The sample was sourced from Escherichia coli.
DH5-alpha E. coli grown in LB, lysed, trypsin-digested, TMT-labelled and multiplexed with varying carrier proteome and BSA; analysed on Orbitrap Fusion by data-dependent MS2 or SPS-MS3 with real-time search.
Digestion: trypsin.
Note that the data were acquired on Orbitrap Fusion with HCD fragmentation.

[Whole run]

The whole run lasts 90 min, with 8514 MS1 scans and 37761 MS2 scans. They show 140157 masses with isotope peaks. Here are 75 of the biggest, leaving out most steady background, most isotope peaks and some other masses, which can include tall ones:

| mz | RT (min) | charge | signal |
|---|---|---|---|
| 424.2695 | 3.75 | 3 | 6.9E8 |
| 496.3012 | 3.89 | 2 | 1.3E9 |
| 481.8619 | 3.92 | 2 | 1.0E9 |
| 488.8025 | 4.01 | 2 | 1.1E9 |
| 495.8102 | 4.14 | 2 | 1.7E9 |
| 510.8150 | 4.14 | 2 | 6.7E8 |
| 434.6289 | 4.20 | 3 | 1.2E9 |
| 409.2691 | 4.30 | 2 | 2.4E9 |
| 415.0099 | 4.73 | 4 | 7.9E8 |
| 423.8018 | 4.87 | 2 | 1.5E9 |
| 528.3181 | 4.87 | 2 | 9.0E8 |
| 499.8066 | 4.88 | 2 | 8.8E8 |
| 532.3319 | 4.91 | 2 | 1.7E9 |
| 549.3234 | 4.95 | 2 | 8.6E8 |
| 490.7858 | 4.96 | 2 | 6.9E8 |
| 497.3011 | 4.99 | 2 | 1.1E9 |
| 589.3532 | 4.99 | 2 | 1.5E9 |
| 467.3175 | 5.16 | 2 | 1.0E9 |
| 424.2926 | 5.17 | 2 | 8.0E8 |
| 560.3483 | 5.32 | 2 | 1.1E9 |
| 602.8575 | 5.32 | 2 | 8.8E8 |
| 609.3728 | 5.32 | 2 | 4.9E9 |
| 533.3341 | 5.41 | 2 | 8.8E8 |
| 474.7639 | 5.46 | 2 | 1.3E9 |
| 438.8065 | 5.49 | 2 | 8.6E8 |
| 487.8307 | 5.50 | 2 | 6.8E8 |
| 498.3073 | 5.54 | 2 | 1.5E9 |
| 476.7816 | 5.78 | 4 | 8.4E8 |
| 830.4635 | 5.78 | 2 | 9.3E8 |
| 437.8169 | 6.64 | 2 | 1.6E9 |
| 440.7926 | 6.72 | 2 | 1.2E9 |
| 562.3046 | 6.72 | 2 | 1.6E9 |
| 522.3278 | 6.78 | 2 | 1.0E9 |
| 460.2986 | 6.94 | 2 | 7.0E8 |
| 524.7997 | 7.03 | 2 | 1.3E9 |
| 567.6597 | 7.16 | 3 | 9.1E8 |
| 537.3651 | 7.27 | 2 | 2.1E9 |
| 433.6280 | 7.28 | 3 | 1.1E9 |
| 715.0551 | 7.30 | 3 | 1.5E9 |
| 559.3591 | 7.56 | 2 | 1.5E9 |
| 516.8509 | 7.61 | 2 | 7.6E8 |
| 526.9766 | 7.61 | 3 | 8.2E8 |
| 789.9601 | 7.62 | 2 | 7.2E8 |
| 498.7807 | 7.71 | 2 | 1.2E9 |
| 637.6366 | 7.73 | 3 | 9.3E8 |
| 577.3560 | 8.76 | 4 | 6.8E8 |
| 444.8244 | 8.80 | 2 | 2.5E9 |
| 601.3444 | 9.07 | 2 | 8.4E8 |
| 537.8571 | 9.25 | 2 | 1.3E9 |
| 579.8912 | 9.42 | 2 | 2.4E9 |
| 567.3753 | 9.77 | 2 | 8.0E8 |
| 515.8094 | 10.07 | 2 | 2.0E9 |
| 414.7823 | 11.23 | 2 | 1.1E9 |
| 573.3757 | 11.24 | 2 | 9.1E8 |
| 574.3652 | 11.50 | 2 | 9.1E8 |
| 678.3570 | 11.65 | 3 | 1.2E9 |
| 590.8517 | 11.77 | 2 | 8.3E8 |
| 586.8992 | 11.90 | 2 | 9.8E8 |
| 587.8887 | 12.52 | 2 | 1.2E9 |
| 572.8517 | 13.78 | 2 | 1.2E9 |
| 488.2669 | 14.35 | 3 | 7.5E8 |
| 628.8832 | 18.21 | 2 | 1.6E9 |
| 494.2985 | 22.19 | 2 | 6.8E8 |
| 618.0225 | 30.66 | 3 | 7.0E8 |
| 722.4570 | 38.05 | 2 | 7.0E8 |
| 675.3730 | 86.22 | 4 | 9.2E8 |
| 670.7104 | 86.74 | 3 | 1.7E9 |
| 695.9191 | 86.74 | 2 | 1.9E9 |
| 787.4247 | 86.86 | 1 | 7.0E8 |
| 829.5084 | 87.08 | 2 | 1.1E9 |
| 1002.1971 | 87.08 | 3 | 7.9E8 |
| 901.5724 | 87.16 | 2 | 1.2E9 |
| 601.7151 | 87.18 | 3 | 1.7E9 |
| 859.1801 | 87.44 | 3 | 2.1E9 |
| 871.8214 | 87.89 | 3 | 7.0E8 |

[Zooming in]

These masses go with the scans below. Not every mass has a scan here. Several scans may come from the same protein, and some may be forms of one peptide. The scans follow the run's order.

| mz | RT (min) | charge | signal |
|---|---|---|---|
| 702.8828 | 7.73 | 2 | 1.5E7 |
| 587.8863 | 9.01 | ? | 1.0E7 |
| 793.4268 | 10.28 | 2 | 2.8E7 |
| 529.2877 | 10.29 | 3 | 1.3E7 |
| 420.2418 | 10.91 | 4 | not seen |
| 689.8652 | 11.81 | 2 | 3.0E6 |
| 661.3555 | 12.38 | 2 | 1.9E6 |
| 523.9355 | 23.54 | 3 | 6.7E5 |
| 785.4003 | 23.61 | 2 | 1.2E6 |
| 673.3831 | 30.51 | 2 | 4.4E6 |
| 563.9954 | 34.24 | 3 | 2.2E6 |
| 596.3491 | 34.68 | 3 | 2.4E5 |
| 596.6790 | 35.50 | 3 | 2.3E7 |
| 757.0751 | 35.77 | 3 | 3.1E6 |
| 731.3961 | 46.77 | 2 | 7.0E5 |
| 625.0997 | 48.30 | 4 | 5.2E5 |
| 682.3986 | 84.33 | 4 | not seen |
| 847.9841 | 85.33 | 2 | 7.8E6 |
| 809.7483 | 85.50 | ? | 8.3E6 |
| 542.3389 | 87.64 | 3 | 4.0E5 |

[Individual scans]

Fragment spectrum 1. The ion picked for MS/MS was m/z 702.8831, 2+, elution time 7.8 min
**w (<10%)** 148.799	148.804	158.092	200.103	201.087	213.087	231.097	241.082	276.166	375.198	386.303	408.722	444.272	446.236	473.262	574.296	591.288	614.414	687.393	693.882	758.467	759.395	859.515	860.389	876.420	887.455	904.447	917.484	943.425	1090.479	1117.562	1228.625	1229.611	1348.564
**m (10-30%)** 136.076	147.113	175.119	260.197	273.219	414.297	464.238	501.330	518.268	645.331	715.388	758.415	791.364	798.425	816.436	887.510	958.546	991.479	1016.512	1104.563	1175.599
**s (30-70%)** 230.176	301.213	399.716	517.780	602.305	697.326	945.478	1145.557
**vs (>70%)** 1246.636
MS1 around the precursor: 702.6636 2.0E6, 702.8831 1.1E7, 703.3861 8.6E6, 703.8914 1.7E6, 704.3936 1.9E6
Matched peaks: [(175.119, "y1"), (518.268, "y5"), (791.364, "y8"), (904.447, "y9"), (991.479, "y10"), (1104.563, "y11"), (414.297, "b2"), (501.330, "b3"), (614.414, "b4"), (758.467, "b6"), (887.510, "b7"), (958.546, "b8"), (158.092, "y1-NH3"), (386.303, "a2"), (859.515, "a7"), (693.882, "precursor-H2O++")]
Peptide: [+229.1629]-AISLSGEAQSGR 90%
From: Protein YdgA (ydgA, P77804)

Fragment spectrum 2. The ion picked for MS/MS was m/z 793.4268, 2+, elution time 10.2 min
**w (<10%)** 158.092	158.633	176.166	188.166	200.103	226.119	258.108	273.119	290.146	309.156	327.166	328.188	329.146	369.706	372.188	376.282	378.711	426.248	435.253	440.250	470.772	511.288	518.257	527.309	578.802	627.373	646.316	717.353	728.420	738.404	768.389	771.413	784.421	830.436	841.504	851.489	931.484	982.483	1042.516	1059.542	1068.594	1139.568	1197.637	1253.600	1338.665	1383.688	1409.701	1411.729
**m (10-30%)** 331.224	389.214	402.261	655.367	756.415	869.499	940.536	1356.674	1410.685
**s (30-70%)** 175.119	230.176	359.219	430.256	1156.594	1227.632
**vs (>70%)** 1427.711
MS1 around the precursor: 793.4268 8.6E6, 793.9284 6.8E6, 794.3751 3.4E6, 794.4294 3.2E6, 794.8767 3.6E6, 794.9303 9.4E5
Matched peaks: [(175.119, "y1"), (290.146, "y2"), (389.214, "y3"), (518.257, "y4"), (646.316, "y5"), (717.353, "y6"), (830.436, "y7"), (931.484, "y8"), (1059.542, "y9"), (1156.594, "y10"), (578.802, "y10++"), (1227.632, "y11"), (655.367, "b4"), (756.415, "b5"), (869.499, "b6"), (940.536, "b7"), (1068.594, "b8"), (1197.637, "b9"), (1411.729, "b11"), (158.092, "y1-NH3"), (273.119, "y2-NH3"), (372.188, "y3-NH3"), (1042.516, "y9-NH3"), (1139.568, "y10-NH3"), (738.404, "b5-H2O"), (851.489, "b6-H2O"), (784.421, "precursor-H2O++"), (200.103, "AQ internal"), (226.119, "PQ internal"), (258.108, "QE internal"), (309.156, "PQT-H2O internal"), (327.166, "PQT internal"), (329.146, "AQE internal"), (440.250, "PQTL internal"), (511.288, "PQTLA internal")]
Peptide: [+229.1629]-EAPQTLAQEVDR 99%
From: Protein YdgA (ydgA, P77804)

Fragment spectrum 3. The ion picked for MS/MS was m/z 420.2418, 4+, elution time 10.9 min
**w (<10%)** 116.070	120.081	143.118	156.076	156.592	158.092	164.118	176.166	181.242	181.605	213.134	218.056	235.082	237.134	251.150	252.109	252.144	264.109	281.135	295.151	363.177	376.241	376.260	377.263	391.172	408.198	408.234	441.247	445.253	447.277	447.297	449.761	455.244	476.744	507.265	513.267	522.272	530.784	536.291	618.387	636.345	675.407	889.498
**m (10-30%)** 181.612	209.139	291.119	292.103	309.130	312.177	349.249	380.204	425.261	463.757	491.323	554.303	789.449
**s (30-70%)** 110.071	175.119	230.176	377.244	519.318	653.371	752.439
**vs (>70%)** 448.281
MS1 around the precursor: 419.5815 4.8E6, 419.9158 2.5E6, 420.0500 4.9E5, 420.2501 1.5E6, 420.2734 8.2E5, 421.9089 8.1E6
Matched peaks: [(175.119, "y1"), (312.177, "y2"), (156.592, "y2++"), (425.261, "y3"), (213.134, "y3++"), (554.303, "y4"), (653.371, "y5"), (752.439, "y6"), (889.498, "y7"), (445.253, "y7++"), (530.784, "y9++"), (675.407, "b5"), (789.449, "b6"), (463.757, "b7++"), (158.092, "y1-NH3"), (295.151, "y2-NH3"), (408.234, "y3-NH3"), (536.291, "y4-H2O"), (636.345, "y5-NH3"), (522.272, "y9-NH3++"), (455.244, "b7-NH3++"), (209.139, "HV-CO internal"), (237.134, "HV internal"), (251.150, "LH internal"), (252.109, "NH internal"), (309.130, "GNH internal"), (408.198, "VGNH internal"), (110.071, "H immonium"), (120.081, "F immonium")]
Peptide: [+229.1629]-FAAVGNHVVELHR 99%
From: Ribosomal small subunit pseudouridine synthase A (rsuA, P0AA45)

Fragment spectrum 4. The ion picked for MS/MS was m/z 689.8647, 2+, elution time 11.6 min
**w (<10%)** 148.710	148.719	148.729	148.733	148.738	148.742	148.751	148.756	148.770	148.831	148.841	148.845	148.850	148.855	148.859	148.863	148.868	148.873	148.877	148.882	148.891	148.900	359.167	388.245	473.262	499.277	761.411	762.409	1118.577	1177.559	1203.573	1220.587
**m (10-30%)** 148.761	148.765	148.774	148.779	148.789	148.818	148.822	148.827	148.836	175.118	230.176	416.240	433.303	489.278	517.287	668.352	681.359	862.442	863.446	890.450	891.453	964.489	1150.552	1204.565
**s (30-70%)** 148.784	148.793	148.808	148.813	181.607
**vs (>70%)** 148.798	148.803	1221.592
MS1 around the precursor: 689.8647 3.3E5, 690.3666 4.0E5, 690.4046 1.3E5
Matched peaks: [(175.118, "y1"), (489.278, "y4"), (862.442, "y7"), (416.240, "b2"), (517.287, "b3"), (761.411, "b5"), (890.450, "b6"), (359.167, "y3-NH3"), (499.277, "b3-H2O"), (388.245, "a2"), (681.359, "precursor-NH3++")]
Peptide: [+229.1629]-GETPFEINSR 70% / other 30%
From: Protein YdgA (ydgA, P77804), if the peptide is right

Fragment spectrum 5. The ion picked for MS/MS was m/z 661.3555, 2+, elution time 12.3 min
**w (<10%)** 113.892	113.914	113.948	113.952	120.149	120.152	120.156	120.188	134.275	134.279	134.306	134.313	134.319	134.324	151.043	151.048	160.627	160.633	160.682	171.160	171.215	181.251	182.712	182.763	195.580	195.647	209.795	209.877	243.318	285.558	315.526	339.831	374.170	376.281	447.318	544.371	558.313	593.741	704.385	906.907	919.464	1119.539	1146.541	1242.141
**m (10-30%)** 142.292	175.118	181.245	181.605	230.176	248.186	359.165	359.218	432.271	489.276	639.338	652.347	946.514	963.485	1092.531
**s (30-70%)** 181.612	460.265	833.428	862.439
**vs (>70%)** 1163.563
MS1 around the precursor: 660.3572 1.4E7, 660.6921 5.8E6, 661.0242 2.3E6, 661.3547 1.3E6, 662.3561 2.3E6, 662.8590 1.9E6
Matched peaks: [(175.118, "y1"), (489.276, "y4"), (862.439, "y7"), (963.485, "y8"), (359.218, "b1"), (460.265, "b2"), (704.385, "b4"), (833.428, "b5"), (946.514, "b6"), (359.165, "y3-NH3"), (432.271, "a2"), (652.347, "precursor-H2O++"), (374.170, "PFE internal")]
Peptide: [+229.1629]-ETPFEINSR 99%
From: Protein YdgA (ydgA, P77804)

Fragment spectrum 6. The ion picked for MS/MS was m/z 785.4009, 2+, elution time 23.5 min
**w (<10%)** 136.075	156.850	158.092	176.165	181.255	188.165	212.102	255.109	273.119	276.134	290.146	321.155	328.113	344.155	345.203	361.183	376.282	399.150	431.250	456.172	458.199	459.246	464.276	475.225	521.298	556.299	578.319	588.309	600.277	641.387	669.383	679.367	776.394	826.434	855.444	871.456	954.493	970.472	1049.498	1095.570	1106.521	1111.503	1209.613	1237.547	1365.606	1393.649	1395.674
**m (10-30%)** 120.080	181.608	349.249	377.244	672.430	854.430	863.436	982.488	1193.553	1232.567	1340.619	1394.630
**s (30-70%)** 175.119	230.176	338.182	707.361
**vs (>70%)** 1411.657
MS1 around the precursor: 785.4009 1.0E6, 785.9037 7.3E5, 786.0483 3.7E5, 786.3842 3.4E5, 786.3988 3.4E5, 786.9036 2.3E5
Matched peaks: [(175.119, "y1"), (290.146, "y2"), (361.183, "y3"), (475.225, "y4"), (588.309, "y5"), (863.436, "y7"), (1049.498, "y9"), (1106.521, "y10"), (1193.553, "y11"), (377.244, "b1"), (464.276, "b2"), (521.298, "b3"), (578.319, "b4"), (707.361, "b5"), (854.430, "b6"), (982.488, "b7"), (1095.570, "b8"), (1209.613, "b9"), (1395.674, "b11"), (158.092, "y1-NH3"), (273.119, "y2-NH3"), (344.155, "y3-NH3"), (458.199, "y4-NH3"), (349.249, "a1"), (826.434, "a6"), (954.493, "a7"), (776.394, "precursor-H2O++"), (276.134, "FQ internal"), (120.080, "F immonium")]
Peptide: [+229.1629]-FSGGEFQLNADR 99%
From: Protein YdgA (ydgA, P77804)

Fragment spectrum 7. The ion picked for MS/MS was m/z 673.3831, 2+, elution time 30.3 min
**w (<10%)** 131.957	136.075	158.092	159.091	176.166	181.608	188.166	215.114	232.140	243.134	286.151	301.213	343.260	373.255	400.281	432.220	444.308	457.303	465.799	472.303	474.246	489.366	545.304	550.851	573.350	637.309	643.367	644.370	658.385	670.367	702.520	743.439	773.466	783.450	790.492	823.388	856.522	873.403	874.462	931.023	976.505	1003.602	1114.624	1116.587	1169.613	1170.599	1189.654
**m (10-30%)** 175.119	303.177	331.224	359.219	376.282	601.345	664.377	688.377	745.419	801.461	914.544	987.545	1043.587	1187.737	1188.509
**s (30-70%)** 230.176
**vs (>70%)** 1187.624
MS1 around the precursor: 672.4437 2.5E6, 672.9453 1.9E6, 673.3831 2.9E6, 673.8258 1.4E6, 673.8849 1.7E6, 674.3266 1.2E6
Matched peaks: [(175.119, "y1"), (232.140, "y2"), (303.177, "y3"), (432.220, "y4"), (545.304, "y5"), (658.385, "y6"), (745.419, "y7"), (874.462, "y8"), (987.545, "y9"), (359.219, "b1"), (472.303, "b2"), (601.345, "b3"), (688.377, "b4"), (801.461, "b5"), (914.544, "b6"), (1043.587, "b7"), (1114.624, "b8"), (158.092, "y1-NH3"), (215.114, "y2-NH3"), (286.151, "y3-NH3"), (670.367, "b4-H2O"), (783.450, "b5-H2O"), (331.224, "a1"), (444.308, "a2"), (573.350, "a3"), (664.377, "precursor-H2O++"), (243.134, "IE internal")]
Peptide: [+229.1629]-EIESIIEAGR 99%
From: Ribosomal large subunit pseudouridine synthase B (rluB, Q8X4Q8)

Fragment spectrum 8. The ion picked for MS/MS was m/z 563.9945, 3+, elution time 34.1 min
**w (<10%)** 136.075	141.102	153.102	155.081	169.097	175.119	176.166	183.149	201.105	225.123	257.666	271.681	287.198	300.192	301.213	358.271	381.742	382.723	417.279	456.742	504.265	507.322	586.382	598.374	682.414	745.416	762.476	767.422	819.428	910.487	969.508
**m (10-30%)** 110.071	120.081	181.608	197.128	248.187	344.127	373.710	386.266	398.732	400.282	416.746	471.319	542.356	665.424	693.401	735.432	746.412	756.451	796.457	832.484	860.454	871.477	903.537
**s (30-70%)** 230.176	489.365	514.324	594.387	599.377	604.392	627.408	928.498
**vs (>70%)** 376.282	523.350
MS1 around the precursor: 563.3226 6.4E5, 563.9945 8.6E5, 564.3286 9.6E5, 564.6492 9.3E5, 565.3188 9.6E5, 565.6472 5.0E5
Matched peaks: [(376.282, "y1"), (523.350, "y2"), (594.387, "y3"), (665.424, "y4"), (762.476, "y5"), (381.742, "y5++"), (287.198, "b1"), (386.266, "b2"), (514.324, "b3"), (627.408, "b4"), (756.451, "b5"), (871.477, "b6"), (928.498, "b7"), (693.401, "y11-H2O++"), (910.487, "b7-H2O"), (358.271, "a2"), (120.081, "F immonium")]
Peptide: [+229.1629]-GVQLEDGPAAFK[+229.1629] 99%
From: Ribosomal large subunit pseudouridine synthase B (rluB, Q8X4Q8)
Probable co-eluting peptide: [+229.1629]-AVAAGMNPM[+15.9949]DLK[+229.1629] (3+), giving b2 400.282, b3 471.319, y2 489.365, b4 542.356, b5 599.377, y3 604.392

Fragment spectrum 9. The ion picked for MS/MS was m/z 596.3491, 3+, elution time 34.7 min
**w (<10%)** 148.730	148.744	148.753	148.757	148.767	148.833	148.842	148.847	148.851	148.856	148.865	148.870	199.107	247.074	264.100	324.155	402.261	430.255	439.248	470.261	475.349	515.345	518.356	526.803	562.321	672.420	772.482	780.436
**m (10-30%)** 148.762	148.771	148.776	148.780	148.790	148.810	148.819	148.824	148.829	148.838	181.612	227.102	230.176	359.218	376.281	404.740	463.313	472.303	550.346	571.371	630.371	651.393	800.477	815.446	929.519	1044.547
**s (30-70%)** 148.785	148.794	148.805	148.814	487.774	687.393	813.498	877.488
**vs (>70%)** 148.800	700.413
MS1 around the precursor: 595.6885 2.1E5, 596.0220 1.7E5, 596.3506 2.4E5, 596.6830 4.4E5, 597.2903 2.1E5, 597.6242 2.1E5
Matched peaks: [(376.281, "y1"), (463.313, "y2"), (550.346, "y3"), (651.393, "y4"), (780.436, "y5"), (877.488, "y6"), (439.248, "y6++"), (487.774, "y7++"), (359.218, "b1"), (472.303, "b2"), (571.371, "b3"), (700.413, "b4"), (813.498, "b5"), (672.420, "a4")]
Peptide: [+229.1629]-ELVELPPETSSK[+229.1629] 99%
From: Ribosomal large subunit pseudouridine synthase B (rluB, Q8X4Q8)

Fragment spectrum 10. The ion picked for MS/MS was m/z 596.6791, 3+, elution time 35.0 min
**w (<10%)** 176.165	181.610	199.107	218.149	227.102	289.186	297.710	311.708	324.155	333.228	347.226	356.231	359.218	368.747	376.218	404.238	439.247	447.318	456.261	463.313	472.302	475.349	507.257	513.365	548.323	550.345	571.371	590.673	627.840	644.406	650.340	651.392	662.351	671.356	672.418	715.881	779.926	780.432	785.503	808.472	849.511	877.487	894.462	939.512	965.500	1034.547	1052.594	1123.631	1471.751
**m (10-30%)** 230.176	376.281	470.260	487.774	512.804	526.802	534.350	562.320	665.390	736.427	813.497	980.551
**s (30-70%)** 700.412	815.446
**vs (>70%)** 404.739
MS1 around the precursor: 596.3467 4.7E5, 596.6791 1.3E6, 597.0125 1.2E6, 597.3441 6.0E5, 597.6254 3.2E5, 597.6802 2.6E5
Matched peaks: [(376.281, "y1"), (463.313, "y2"), (550.345, "y3"), (651.392, "y4"), (780.432, "y5"), (877.487, "y6"), (439.247, "y6++"), (487.774, "y7++"), (359.218, "b1"), (472.302, "b2"), (571.371, "b3"), (700.412, "b4"), (813.497, "b5"), (672.418, "a4"), (785.503, "a5"), (590.673, "precursor-NH3+++")]
Peptide: [+229.1629]-ELVELPPETSSK[+229.1629] isolated at M+1 99%
From: Ribosomal large subunit pseudouridine synthase B (rluB, Q8X4Q8)

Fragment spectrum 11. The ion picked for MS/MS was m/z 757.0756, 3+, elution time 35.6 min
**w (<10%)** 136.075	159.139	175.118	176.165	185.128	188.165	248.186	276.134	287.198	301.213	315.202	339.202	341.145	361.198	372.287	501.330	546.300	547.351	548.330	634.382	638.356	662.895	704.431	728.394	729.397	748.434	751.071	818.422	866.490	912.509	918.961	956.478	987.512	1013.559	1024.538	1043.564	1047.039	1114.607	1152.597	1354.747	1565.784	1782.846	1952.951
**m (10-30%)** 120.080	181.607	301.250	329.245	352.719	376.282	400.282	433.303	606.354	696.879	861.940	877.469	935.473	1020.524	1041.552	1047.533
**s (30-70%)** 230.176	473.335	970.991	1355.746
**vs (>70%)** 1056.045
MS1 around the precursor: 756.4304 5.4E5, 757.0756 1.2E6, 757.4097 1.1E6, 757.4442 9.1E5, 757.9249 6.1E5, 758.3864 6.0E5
Matched peaks: [(376.282, "y1"), (433.303, "y2"), (548.330, "y3"), (704.431, "y4"), (352.719, "y4++"), (696.879, "y10++"), (818.422, "y13++"), (861.940, "y14++"), (935.473, "y15++"), (970.991, "y16++"), (329.245, "b1"), (400.282, "b2"), (547.351, "b3"), (634.382, "b4"), (748.434, "b6"), (877.469, "b7"), (1024.538, "b8"), (1152.597, "b9"), (1565.784, "b13"), (918.961, "b15++"), (987.512, "y7-NH3"), (301.250, "a1"), (372.287, "a2"), (751.071, "precursor-H2O+++"), (120.080, "F immonium")]
Peptide: [+229.1629]-VAFSGGEFQLNADRDGK[+229.1629] 99%
From: Protein YdgA (ydgA, P77804)

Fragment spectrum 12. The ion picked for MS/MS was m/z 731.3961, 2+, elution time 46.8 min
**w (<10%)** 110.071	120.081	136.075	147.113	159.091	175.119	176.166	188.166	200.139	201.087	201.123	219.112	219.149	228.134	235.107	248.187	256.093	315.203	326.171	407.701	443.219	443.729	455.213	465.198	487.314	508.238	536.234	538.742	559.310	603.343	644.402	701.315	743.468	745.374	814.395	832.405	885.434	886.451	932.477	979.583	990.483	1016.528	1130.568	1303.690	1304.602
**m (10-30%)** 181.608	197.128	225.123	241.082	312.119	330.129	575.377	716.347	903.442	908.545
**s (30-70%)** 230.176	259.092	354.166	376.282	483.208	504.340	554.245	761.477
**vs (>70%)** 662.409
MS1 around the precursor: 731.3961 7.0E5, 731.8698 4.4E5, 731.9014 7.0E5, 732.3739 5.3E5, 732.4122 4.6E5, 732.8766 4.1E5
Matched peaks: [(559.310, "b3"), (745.374, "b5"), (832.405, "b6"), (903.442, "b7"), (1016.528, "b8"), (1130.568, "b9"), (201.123, "y2-H2O"), (886.451, "y9-NH3"), (814.395, "b6-H2O"), (885.434, "b7-H2O")]
Peptide: [+229.1629]-NSQGESALNLSL 80% / other 20%
From: Protein YdgA (ydgA, P77804), if the peptide is right

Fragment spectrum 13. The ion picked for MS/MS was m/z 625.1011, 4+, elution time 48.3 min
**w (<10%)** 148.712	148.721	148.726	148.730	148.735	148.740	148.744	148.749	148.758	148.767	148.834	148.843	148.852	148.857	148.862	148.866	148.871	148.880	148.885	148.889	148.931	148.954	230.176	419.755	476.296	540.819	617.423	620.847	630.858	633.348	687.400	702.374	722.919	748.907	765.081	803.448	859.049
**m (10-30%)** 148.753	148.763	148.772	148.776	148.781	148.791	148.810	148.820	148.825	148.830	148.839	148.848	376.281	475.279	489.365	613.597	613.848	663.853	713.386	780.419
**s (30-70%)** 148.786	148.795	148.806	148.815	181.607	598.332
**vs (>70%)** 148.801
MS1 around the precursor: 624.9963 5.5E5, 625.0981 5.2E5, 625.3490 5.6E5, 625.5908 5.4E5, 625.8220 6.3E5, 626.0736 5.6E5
Matched peaks: [(376.281, "y1"), (489.365, "y2"), (617.423, "y3"), (633.348, "y15+++"), (419.755, "b5++"), (476.296, "b6++"), (540.819, "b7++"), (598.332, "b8++"), (663.853, "b9++"), (713.386, "b10++"), (748.907, "b11++"), (620.847, "precursor-NH3++++")]
Peptide: K[+229.1629]IETHLEDMVAQANAQLK[+229.1629] 50% / [+229.1629]-KIETHLEDMVAQANAQLK[+229.1629] 35%
From: Protein YdgA (ydgA, P77804)

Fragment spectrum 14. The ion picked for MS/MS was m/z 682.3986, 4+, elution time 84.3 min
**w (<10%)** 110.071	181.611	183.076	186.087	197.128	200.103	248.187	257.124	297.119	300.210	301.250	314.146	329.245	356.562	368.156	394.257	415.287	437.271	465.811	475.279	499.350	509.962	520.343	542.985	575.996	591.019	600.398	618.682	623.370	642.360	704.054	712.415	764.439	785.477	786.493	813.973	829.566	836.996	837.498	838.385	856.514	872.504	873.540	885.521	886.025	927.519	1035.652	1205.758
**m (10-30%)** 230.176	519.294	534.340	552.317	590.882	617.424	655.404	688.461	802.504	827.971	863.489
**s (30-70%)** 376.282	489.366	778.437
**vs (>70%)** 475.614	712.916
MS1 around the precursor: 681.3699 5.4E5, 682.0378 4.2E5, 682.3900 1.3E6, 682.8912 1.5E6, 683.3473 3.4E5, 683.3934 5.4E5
Matched peaks: [(376.282, "y1"), (489.366, "y2"), (617.424, "y3"), (688.461, "y4"), (802.504, "y5"), (873.540, "y6"), (437.271, "y6++"), (829.566, "b3"), (415.287, "b3++"), (465.811, "b4++"), (534.340, "b5++"), (356.562, "b5+++"), (590.882, "b6++"), (394.257, "b6+++"), (655.404, "b7++"), (712.916, "b8++"), (475.614, "b8+++"), (778.437, "b9++"), (519.294, "b9+++"), (827.971, "b10++"), (552.317, "b10+++"), (863.489, "b11++"), (575.996, "b11+++"), (927.519, "b12++"), (618.682, "b12+++"), (642.360, "b13+++"), (704.054, "b15+++"), (600.398, "y3-NH3"), (785.477, "y5-NH3"), (856.514, "y6-NH3"), (186.087, "AN internal"), (200.103, "AQ internal"), (257.124, "ANA internal"), (314.146, "QAN internal"), (368.156, "ETH internal"), (110.071, "H immonium")]
Peptide: [+229.1629]-K[+229.1629]IETHLEDMVAQANAQLK[+229.1629] 99%
From: Protein YdgA (ydgA, P77804)

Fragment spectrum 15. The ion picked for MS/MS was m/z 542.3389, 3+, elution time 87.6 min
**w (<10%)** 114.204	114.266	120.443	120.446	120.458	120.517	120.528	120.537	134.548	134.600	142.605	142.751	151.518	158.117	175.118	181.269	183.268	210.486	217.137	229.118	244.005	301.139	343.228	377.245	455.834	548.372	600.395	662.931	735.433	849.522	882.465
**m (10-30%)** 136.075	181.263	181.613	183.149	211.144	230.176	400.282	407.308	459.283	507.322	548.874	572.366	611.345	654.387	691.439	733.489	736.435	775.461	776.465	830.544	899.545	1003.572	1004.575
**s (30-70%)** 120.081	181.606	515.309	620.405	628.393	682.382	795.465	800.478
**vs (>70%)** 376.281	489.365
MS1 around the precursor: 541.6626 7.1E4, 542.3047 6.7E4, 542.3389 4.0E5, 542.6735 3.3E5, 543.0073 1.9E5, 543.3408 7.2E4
Matched peaks: [(376.281, "y1"), (489.365, "y2"), (620.405, "y3"), (733.489, "y4"), (830.544, "y5"), (377.245, "b1"), (611.345, "b3"), (682.382, "b4"), (795.465, "b5"), (654.387, "a4"), (120.081, "F immonium")]
Peptide: [+229.1629]-FFSALPLMLK[+229.1629] 99%
From: Protein YdgA (ydgA, P77804)

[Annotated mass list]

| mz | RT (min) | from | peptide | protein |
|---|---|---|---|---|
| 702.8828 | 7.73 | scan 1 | [+229.1629]-AISLSGEAQSGR | ydgA |
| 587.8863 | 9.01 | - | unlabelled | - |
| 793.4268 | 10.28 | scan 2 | [+229.1629]-EAPQTLAQEVDR | ydgA |
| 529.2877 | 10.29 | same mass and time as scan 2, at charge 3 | [+229.1629]-EAPQTLAQEVDR | ydgA |
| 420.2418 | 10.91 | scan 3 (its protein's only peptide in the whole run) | [+229.1629]-FAAVGNHVVELHR | rsuA (rests on one peptide) |
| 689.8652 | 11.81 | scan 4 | [+229.1629]-GETPFEINSR (uncertain) | ydgA, if the peptide is right |
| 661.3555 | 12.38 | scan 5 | [+229.1629]-ETPFEINSR | ydgA |
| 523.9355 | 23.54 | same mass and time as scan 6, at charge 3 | [+229.1629]-FSGGEFQLNADR | ydgA |
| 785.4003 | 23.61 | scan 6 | [+229.1629]-FSGGEFQLNADR | ydgA |
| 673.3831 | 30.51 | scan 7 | [+229.1629]-EIESIIEAGR | rluB |
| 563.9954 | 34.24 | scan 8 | [+229.1629]-GVQLEDGPAAFK[+229.1629] | rluB |
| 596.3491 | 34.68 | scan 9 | [+229.1629]-ELVELPPETSSK[+229.1629] | rluB |
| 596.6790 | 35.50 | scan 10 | [+229.1629]-ELVELPPETSSK[+229.1629] isolated at M+1 | rluB |
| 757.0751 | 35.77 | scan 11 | [+229.1629]-VAFSGGEFQLNADRDGK[+229.1629] | ydgA |
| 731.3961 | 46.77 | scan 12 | [+229.1629]-NSQGESALNLSL (uncertain) | ydgA, if the peptide is right |
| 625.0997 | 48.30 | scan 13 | K[+229.1629]IETHLEDMVAQANAQLK[+229.1629] (site uncertain) | ydgA |
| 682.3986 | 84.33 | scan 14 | [+229.1629]-K[+229.1629]IETHLEDMVAQANAQLK[+229.1629] | ydgA |
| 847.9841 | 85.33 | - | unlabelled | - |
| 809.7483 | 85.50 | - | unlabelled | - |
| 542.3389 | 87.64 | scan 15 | [+229.1629]-FFSALPLMLK[+229.1629] | ydgA |

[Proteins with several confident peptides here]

- Scans 1, 2, 5, 6, 11, 13, 14 and 15: 7 peptides of Protein YdgA (ydgA, P77804). These scans cover residues 28-45, 138-146, 171-199, 342-351 and 386-397 of its 502 residues. Scans 4 and 12 may belong here too.
- Scans 7, 8, 9 and 10: 3 peptides of Ribosomal large subunit pseudouridine synthase B (rluB, Q8X4Q8). These scans cover residues 19-28, 159-170 and 242-253 of its 290 residues.